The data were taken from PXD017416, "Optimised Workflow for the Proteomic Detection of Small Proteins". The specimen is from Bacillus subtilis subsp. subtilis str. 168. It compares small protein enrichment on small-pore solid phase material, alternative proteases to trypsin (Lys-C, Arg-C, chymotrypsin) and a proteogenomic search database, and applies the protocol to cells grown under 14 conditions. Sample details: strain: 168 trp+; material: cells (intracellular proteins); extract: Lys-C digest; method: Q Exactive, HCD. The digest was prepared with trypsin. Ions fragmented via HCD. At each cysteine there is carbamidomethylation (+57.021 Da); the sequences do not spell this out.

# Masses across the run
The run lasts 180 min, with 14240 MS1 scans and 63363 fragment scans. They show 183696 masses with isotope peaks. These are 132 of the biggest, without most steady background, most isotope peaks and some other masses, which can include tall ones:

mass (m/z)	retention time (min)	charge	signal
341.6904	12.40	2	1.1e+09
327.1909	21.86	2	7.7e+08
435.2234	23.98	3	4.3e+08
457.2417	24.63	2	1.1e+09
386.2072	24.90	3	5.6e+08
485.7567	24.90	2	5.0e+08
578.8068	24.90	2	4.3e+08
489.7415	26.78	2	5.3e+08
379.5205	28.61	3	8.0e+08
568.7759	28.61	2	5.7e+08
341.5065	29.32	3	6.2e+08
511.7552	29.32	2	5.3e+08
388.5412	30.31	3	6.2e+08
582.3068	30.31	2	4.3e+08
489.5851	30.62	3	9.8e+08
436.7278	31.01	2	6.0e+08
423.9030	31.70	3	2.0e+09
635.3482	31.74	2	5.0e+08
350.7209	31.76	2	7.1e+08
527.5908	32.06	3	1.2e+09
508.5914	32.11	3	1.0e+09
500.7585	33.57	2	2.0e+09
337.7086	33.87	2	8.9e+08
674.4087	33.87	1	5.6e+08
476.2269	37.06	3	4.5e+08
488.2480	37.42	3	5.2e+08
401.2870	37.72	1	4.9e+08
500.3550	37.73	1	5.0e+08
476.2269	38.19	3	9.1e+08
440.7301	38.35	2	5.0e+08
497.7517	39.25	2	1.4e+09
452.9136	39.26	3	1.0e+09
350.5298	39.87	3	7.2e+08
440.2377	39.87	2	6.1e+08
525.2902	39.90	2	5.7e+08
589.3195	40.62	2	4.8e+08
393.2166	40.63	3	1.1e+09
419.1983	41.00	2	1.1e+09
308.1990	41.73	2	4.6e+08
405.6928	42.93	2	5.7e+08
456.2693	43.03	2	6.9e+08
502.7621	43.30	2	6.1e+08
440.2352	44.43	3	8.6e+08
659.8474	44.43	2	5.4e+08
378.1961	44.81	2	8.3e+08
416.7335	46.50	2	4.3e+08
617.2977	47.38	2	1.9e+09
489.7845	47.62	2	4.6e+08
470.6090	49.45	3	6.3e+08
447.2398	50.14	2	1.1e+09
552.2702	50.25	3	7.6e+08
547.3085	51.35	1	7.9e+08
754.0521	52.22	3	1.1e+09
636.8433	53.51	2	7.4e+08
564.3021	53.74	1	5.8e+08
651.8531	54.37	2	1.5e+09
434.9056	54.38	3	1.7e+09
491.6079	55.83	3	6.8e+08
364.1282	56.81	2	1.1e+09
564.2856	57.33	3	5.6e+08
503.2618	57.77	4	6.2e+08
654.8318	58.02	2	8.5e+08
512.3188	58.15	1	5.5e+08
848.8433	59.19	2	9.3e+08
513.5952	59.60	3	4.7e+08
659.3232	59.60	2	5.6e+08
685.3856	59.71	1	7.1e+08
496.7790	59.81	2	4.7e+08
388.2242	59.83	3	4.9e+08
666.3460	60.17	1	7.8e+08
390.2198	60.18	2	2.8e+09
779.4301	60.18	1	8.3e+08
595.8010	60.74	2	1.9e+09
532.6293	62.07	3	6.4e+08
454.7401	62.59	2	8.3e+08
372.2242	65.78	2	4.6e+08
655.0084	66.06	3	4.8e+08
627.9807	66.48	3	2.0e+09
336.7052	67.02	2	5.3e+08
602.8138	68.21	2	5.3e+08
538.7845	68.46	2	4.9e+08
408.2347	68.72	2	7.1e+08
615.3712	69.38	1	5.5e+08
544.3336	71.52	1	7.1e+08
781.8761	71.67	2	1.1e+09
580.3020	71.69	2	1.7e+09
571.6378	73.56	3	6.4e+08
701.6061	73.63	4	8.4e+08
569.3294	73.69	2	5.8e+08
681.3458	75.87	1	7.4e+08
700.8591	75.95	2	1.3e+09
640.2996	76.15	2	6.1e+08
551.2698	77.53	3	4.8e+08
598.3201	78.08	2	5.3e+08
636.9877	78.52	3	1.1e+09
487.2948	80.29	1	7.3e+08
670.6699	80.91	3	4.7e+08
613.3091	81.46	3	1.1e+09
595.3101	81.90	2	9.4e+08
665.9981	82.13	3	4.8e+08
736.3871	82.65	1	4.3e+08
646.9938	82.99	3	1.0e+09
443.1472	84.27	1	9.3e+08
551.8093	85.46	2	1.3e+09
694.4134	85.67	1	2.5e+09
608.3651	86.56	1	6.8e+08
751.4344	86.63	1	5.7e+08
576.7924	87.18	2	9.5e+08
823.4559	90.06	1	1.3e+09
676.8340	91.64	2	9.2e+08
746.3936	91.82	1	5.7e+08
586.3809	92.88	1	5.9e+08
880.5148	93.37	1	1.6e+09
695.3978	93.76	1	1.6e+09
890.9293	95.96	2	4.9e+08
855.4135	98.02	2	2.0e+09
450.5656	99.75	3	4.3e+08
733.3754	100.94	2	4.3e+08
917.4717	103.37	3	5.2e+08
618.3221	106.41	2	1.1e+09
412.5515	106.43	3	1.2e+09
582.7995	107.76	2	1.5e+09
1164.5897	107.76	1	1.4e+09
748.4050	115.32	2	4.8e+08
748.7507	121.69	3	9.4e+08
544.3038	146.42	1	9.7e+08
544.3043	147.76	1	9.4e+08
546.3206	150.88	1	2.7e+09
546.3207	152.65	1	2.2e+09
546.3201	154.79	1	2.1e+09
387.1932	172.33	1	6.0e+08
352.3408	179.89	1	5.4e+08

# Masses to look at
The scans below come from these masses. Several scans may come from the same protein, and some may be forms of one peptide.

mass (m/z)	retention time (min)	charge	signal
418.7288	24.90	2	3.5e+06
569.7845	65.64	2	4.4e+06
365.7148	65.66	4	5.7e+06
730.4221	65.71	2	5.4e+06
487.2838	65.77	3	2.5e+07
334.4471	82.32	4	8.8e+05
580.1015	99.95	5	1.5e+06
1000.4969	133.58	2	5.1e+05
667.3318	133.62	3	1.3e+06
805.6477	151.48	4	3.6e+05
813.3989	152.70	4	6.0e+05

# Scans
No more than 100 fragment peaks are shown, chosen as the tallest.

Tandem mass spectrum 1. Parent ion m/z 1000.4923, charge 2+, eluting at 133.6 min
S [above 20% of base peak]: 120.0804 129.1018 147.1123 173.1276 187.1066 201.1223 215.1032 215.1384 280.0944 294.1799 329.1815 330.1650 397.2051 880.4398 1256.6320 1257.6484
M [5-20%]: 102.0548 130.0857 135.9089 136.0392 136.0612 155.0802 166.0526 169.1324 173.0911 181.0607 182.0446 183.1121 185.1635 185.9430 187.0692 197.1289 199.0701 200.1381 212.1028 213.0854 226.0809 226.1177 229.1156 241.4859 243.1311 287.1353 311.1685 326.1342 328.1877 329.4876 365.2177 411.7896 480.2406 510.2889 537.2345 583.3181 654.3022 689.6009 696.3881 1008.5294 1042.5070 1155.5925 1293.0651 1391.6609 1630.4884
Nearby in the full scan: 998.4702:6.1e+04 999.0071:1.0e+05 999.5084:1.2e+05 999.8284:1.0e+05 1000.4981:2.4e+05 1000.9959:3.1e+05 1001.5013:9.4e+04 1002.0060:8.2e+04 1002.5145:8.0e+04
Labelled peaks: y1 at 147.1123, y2 at 294.1799, y3 at 365.2177, y4 at 480.2406, y8 at 880.4398, y9 at 1008.5294, y10 at 1155.5925, y11 at 1256.6320, b2 at 201.1223, b3 at 330.1650, y1-18 at 129.1018, y1-17 at 130.0857, b2-18 at 183.1121, a2 at 173.1276, internal VEV at 328.1877, imm E at 102.0548, imm F at 120.0804
Suggested sequence: TVEVDAETFKTALDDAFK (high, 99%)
From: Trigger factor (tig, P80698)

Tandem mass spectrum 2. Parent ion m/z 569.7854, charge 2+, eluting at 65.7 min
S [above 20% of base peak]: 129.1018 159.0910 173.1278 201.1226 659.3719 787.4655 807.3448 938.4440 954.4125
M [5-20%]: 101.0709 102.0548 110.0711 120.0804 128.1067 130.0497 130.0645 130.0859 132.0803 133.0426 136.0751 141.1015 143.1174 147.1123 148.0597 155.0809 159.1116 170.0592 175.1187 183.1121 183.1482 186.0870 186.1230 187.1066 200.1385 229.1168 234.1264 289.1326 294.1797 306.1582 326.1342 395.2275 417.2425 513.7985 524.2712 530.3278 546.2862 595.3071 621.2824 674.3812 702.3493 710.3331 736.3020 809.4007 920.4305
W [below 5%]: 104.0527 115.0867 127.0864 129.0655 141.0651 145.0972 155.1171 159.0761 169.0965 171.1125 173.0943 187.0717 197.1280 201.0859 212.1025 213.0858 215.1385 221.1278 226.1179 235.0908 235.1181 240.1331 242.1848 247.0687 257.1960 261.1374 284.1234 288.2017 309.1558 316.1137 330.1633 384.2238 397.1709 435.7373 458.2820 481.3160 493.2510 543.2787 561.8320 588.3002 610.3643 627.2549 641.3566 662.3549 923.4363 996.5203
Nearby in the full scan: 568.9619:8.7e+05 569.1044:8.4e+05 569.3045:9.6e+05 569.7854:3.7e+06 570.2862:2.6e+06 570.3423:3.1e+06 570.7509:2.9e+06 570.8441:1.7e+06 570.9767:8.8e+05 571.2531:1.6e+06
Against scan 1, the neutral mass is about 861.41 Da lighter. The peaks in common include that scan's b2, b3, y1 and y2. Shifted by that mass: that scan's y11 to 395.2275 (y3 here).
Labelled peaks: y1 at 147.1123, y2 at 294.1797, y3 at 395.2275, y4 at 524.2712, y5 at 595.3071, y6 at 710.3331, y7 at 809.4007, y8 at 938.4440, b2 at 201.1226, b3 at 330.1633, y1-18 at 129.1018, y1-17 at 130.0859, y8-18 at 920.4305, b2-18 at 183.1121, a2 at 173.1278, internal DAE at 316.1137, imm E at 102.0548, imm F at 120.0804
Suggested sequence: TVEVDAETFK (high, 99%)
From: Trigger factor (tig, P80698)

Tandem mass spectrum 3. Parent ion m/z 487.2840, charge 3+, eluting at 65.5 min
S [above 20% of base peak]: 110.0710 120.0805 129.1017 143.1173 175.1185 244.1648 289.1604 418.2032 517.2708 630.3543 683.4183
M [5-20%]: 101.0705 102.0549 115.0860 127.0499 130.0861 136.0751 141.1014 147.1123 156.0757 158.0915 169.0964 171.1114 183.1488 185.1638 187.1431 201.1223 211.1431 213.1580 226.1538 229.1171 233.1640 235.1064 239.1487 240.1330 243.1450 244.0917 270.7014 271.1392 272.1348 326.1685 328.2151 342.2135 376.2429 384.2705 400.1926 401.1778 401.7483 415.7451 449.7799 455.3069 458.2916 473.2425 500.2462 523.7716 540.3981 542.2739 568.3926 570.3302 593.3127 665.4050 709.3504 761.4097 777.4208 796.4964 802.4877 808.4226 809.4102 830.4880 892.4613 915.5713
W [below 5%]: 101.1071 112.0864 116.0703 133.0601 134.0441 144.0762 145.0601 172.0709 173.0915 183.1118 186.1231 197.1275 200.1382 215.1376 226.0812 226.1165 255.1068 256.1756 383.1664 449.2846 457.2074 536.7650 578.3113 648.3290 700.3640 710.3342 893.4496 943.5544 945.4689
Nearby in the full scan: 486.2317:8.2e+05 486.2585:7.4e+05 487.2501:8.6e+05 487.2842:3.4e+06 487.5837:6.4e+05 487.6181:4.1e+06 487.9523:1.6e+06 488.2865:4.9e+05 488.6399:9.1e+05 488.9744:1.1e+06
Labelled peaks: y1 at 175.1185, y2 at 289.1604, y3 at 418.2032, y4 at 517.2708, y5 at 630.3543, y6 at 777.4208, b2 at 256.1756, b3 at 384.2705, b4 at 455.3069, b5 at 568.3926, b6 at 683.4183, b6^2 at 342.2135, b7 at 830.4880, b7^2 at 415.7451, y1-17 at 158.0915, y2-17 at 272.1348, y3-18 at 400.1926, y3-17 at 401.1778, y4-17 at 500.2462, b2-17 at 239.1487, b2-17^2 at 120.0805, b6-18 at 665.4050, a5 at 540.3981, a7 at 802.4877, internal LV-28 at 185.1638, internal KA at 200.1382, internal ID-28 at 201.1223, internal LV at 213.1580, internal EN-18 at 226.0812, internal ID at 229.1171, internal EN at 244.0917, imm K at 101.1071, imm E at 102.0549, imm R-17 at 112.0864
Suggested sequence: VRKAIDFLVENR (high, 99%)
From: Trigger factor (tig, P80698)

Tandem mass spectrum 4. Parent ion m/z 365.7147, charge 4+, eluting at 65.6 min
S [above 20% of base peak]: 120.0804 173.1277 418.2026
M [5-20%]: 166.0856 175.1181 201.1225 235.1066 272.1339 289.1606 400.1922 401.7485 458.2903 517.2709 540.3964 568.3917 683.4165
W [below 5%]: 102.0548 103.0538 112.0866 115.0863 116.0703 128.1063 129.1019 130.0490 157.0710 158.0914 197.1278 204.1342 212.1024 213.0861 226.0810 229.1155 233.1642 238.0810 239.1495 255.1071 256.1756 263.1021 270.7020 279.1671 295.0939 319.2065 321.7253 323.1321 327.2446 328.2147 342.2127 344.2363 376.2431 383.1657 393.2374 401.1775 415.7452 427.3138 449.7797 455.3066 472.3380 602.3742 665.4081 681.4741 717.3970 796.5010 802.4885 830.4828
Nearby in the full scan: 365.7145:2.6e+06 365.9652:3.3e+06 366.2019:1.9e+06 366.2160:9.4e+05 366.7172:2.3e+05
The same neutral mass as scan 3, in a different charge state and at about the same time. Shared peaks include scan 3's b6, b6^2, b7, b7^2, y1, y2, y3 and y4.
Labelled peaks: y1 at 175.1181, y2 at 289.1606, y3 at 418.2026, y4 at 517.2709, b2 at 256.1756, b4 at 455.3066, b5 at 568.3917, b6 at 683.4165, b6^2 at 342.2127, b7 at 830.4828, b7^2 at 415.7452, y1-17 at 158.0914, y2-17 at 272.1339, y3-18 at 400.1922, y3-17 at 401.1775, b2-17 at 239.1495, b2-17^2 at 120.0804, b6-18 at 665.4081, a4 at 427.3138, a5 at 540.3964, a7 at 802.4885, imm E at 102.0548, imm R-17 at 112.0866
Suggested sequence: VRKAIDFLVENR (high, 99%)
From: Trigger factor (tig, P80698)

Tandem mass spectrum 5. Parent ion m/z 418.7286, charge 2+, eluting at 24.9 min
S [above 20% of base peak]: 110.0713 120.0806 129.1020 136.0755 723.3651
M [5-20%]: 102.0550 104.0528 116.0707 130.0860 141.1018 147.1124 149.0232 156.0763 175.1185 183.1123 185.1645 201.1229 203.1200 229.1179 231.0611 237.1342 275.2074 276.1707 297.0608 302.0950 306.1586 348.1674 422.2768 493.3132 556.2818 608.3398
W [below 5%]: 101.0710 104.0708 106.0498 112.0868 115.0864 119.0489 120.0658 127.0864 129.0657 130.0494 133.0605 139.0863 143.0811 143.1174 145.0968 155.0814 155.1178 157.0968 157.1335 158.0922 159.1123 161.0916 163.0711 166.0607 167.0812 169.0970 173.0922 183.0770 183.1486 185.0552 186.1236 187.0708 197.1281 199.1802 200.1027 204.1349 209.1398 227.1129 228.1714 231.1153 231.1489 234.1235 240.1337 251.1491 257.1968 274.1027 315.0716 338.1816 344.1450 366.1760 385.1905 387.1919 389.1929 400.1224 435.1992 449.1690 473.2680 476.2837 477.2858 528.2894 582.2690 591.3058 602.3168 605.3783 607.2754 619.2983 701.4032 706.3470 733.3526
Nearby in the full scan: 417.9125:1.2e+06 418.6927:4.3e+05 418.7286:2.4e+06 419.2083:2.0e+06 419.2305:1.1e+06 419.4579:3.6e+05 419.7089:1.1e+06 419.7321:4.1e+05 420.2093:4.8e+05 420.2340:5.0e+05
Labelled peaks: y1 at 147.1124, y2 at 275.2074, y3 at 422.2768, y4 at 493.3132, y5 at 608.3398, y6 at 723.3651, b2 at 229.1179, b3 at 344.1450, y1-18 at 129.1020, y1-17 at 130.0860, y2-18 at 257.1968, y4-17 at 476.2837, y6-17 at 706.3470, a2 at 201.1229, internal DDAF at 449.1690, imm F at 120.0806
Suggested sequence: LDDAFKK (high, 99%)
From: Trigger factor (tig, P80698)

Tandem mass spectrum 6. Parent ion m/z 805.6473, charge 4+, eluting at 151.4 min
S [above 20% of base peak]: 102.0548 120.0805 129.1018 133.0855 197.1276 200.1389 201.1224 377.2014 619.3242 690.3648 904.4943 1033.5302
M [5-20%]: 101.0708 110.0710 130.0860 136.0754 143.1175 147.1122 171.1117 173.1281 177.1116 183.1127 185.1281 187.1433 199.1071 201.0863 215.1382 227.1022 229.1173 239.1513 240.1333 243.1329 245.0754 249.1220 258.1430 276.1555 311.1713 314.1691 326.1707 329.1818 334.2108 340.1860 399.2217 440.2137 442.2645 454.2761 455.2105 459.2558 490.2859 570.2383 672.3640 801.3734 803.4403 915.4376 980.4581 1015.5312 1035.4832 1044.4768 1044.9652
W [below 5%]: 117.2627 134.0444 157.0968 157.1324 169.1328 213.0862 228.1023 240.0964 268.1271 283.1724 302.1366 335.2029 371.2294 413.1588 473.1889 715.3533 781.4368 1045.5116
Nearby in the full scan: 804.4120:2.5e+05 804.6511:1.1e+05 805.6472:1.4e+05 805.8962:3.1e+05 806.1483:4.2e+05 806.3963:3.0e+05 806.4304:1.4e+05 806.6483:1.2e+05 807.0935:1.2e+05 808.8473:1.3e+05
Labelled peaks: y1 at 147.1122, y2 at 276.1555, y3 at 377.2014, y4 at 490.2859, y5 at 619.3242, y6 at 690.3648, y7 at 803.4403, y8 at 904.4943, y9 at 1033.5302, b2 at 200.1389, b3 at 329.1818, b4 at 442.2645, b7 at 781.4368, b14^2 at 801.3734, b16^2 at 915.4376, b18^2 at 1044.4768, y1-18 at 129.1018, y1-17 at 130.0860, y2-18 at 258.1430, y6-18 at 672.3640, y9-18 at 1015.5312, b2-17 at 183.1127, b3-18 at 311.1713, b6-17^2 at 326.1707, b18-18^2 at 1035.4832, internal LA-28 at 157.1324, internal LA at 185.1281, internal TL-28 at 187.1433, internal TL-18 at 197.1276, internal PE-28 at 199.1071, internal AE at 201.0863, internal LD-28 at 201.1224, internal TL at 215.1382, internal PE at 227.1022, internal LD at 229.1173, internal EL at 243.1329, internal DE at 245.0754, internal LAE at 314.1691, internal ELP at 340.1860, internal KEL at 371.2294, internal PELD at 455.2105, internal ELDD at 473.1889, internal PELDD at 570.2383, imm E at 102.0548, imm F at 120.0805
Suggested sequence: AKELPELDDEFAKDIDEEVETLAELTEK (high, 99%)
From: Trigger factor (tig, P80698)

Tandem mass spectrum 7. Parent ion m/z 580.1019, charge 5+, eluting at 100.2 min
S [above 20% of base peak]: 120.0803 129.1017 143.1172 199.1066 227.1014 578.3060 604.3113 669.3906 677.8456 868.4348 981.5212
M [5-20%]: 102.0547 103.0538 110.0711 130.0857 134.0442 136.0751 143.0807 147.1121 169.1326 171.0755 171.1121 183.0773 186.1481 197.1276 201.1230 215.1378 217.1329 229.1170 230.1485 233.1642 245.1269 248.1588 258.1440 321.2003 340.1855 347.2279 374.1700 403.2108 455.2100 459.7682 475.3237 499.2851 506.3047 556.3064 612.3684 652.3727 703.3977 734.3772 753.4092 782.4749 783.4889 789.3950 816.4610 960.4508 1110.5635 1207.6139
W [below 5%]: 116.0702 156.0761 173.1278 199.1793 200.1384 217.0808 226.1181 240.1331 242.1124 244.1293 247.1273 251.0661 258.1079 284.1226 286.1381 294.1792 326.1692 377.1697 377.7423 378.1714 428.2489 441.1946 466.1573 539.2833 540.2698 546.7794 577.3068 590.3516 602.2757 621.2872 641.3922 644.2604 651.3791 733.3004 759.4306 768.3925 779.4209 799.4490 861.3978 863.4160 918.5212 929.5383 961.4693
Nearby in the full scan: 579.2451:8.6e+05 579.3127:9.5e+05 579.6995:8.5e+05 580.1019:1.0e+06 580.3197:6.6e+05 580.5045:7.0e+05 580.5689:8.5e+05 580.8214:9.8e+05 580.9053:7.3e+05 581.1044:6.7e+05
Labelled peaks: no ion series assigned
Suggested sequence: no reliable match

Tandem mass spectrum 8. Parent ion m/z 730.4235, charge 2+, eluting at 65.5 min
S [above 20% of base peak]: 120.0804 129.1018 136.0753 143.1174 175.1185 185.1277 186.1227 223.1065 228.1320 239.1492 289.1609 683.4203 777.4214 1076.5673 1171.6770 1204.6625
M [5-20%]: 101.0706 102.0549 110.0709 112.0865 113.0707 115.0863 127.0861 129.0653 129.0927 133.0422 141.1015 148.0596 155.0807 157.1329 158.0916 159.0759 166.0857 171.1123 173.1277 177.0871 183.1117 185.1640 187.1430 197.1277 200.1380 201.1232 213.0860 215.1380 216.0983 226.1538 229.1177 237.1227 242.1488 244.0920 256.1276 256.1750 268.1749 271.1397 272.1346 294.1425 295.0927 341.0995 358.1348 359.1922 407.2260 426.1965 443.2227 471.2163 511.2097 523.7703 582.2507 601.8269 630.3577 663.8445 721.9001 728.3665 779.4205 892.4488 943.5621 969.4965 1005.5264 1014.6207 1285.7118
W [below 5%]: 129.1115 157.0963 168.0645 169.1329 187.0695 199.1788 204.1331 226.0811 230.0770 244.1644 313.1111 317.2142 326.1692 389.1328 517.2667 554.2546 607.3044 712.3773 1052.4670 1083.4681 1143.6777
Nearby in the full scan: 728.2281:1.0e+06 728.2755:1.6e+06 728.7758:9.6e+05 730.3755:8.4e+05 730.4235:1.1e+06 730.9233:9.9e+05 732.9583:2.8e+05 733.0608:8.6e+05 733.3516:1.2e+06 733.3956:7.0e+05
The same neutral mass as scan 3, in a different charge state and at about the same time. Recurring here: that scan's b2, b6, y1, y2, y4, y5 and y6.
Labelled peaks: y1 at 175.1185, y2 at 289.1609, y4 at 517.2667, y5 at 630.3577, y6 at 777.4214, y7 at 892.4488, y8 at 1005.5264, y9 at 1076.5673, y10 at 1204.6625, b2 at 256.1750, b6 at 683.4203, b8 at 943.5621, b10 at 1171.6770, b11 at 1285.7118, y1-17 at 158.0916, y2-17 at 272.1346, b2-17 at 239.1492, b7-17^2 at 407.2260, a10 at 1143.6777, precursor-17^2 at 721.9001, imm E at 102.0549, imm R-17 at 112.0865, imm F at 120.0804, imm R at 129.1115
Suggested sequence: VRKAIDFLVENR (high, 99%)
From: Trigger factor (tig, P80698)

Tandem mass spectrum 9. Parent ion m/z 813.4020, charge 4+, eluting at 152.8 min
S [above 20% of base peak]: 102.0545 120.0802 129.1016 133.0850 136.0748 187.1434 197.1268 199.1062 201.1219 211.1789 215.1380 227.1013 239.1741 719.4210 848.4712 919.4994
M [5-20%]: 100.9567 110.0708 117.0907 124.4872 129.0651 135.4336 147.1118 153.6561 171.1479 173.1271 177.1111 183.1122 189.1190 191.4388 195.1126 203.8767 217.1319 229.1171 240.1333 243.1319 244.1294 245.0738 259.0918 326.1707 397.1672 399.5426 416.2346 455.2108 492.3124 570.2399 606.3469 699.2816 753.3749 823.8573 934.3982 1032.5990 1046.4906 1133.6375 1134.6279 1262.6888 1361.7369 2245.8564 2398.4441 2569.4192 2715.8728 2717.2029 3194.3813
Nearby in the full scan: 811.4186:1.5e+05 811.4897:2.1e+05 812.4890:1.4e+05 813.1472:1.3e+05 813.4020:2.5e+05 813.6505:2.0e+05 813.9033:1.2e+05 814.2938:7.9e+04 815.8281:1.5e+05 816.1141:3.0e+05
Labelled peaks: y1 at 147.1118, y5 at 606.3469, y6 at 719.4210, y7 at 848.4712, y8 at 919.4994, y9 at 1032.5990, y10 at 1133.6375, y11 at 1262.6888, y12 at 1361.7369, b2 at 243.1319, y1-18 at 129.1016, y7-17^2 at 416.2346, a1 at 102.0545, a2 at 215.1380, internal PELD at 455.2108, internal PELDD at 570.2399, internal PELDDE at 699.2816, imm F at 120.0802
Suggested sequence: ELPELDDEFAKDIDEEVETLAELTEKTK selected as M+1 (fairly high, 90%)
From: Trigger factor (tig, P80698)

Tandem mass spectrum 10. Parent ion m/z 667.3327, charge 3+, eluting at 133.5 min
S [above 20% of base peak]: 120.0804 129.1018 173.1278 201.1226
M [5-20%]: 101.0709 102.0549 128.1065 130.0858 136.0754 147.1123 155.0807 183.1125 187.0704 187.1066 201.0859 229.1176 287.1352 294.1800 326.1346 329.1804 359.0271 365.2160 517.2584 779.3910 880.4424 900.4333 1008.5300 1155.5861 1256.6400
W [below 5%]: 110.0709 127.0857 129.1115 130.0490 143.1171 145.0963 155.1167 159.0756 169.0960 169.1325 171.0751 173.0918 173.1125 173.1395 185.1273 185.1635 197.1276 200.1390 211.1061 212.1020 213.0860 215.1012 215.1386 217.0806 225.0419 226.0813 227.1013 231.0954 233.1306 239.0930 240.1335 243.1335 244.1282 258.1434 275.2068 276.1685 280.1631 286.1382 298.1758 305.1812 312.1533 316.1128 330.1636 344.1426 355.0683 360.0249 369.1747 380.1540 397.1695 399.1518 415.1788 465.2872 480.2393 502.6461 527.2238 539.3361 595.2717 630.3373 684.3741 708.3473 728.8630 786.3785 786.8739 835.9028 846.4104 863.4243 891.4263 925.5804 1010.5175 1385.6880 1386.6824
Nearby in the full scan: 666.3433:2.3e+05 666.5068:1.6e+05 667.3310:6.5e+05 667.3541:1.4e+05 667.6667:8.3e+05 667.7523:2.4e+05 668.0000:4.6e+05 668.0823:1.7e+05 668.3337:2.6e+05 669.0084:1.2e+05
The same neutral mass as scan 1, at another charge and at about the same time. Shared peaks include that scan's y1, y2, y3, y4, y8, y9, y10 and y11.
Labelled peaks: y1 at 147.1123, y2 at 294.1800, y3 at 365.2160, y3^2 at 183.1125, y4 at 480.2393, y5 at 595.2717, y6 at 708.3473, y7 at 779.3910, y8 at 880.4424, y9 at 1008.5300, y10 at 1155.5861, y11 at 1256.6400, y12 at 1385.6880, y13^2 at 728.8630, y14^2 at 786.3785, y15^2 at 835.9028, y16^2 at 900.4333, b2 at 201.1226, b3 at 330.1636, y1-18 at 129.1018, y1-17 at 130.0858, y2-18 at 276.1685, y8-17 at 863.4243, y16-18^2 at 891.4263, b3-18 at 312.1533, a2 at 173.1278, internal TA-28 at 145.0963, internal TA-18 at 155.0807, internal DA-28 at 159.0756, internal TA at 173.0918, internal AL at 185.1273, internal DA at 187.0704, internal VD-28 at 187.1066, internal AE at 201.0859, internal VE-18 at 211.1061, internal ET-18 at 213.0860, internal VD at 215.1012, internal VE at 229.1176, internal ET at 231.0954, internal VDA at 286.1382, internal DAE at 316.1128, internal EVD-18 at 326.1346, internal EVD at 344.1426, internal EVDA at 415.1788, imm E at 102.0549, imm F at 120.0804, y12 isotope at 1386.6824
Suggested sequence: TVEVDAETFKTALDDAFK (high, 99%)
From: Trigger factor (tig, P80698)

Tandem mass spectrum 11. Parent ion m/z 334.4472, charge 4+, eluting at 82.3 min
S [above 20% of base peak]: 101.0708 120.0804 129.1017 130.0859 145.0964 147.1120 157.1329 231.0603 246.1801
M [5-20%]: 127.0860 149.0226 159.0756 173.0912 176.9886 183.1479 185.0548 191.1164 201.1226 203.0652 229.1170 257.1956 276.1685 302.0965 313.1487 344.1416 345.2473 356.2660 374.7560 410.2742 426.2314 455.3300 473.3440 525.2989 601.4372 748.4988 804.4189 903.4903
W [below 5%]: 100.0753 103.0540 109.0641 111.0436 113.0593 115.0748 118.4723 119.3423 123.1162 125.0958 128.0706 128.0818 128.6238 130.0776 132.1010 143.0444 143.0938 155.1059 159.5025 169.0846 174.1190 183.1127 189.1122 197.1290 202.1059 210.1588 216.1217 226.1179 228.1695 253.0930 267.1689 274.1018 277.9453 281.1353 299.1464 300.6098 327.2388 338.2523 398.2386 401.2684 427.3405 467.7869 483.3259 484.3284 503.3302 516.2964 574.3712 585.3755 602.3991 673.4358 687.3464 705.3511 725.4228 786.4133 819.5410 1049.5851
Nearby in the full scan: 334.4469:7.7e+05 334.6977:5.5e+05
Labelled peaks: y1 at 147.1120, y2 at 246.1801, y3 at 345.2473, y4 at 473.3440, y5 at 601.4372, y6 at 748.4988, y6^2 at 374.7560, y7 at 819.5410, y7^2 at 410.2742, y8^2 at 467.7869, y9 at 1049.5851, y9^2 at 525.2989, b2 at 173.0912, y1-18 at 129.1017, y1-17 at 130.0859, y2-18 at 228.1695, y3-18 at 327.2388, y4-18 at 455.3300, y9-18^2 at 516.2964, a2 at 145.0964, internal DDA at 302.0965, internal LDD at 344.1416, internal KKV at 356.2660, internal FKKV at 503.3302, imm F at 120.0804
Suggested sequence: TALDDAFKKVVK (high, 99%)
From: Trigger factor (tig, P80698)

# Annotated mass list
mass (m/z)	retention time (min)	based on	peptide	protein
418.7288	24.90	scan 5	LDDAFKK	tig
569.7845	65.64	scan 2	TVEVDAETFK	tig
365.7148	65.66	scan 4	VRKAIDFLVENR	tig
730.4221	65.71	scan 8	VRKAIDFLVENR	tig
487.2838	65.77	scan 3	VRKAIDFLVENR	tig
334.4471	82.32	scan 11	TALDDAFKKVVK	tig
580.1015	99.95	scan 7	unknown	-
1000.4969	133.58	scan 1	TVEVDAETFKTALDDAFK	tig
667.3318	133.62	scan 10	TVEVDAETFKTALDDAFK	tig
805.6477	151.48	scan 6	AKELPELDDEFAKDIDEEVETLAELTEK	tig
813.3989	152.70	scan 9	ELPELDDEFAKDIDEEVETLAELTEKTK selected as M+1	tig

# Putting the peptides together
- Scans 1, 2, 3, 4, 5, 6, 8, 9, 10 and 11: 7 peptides of Trigger factor (tig, P80698). These scans cover residues 16-37, 244-273 and 413-424 of its 424 residues.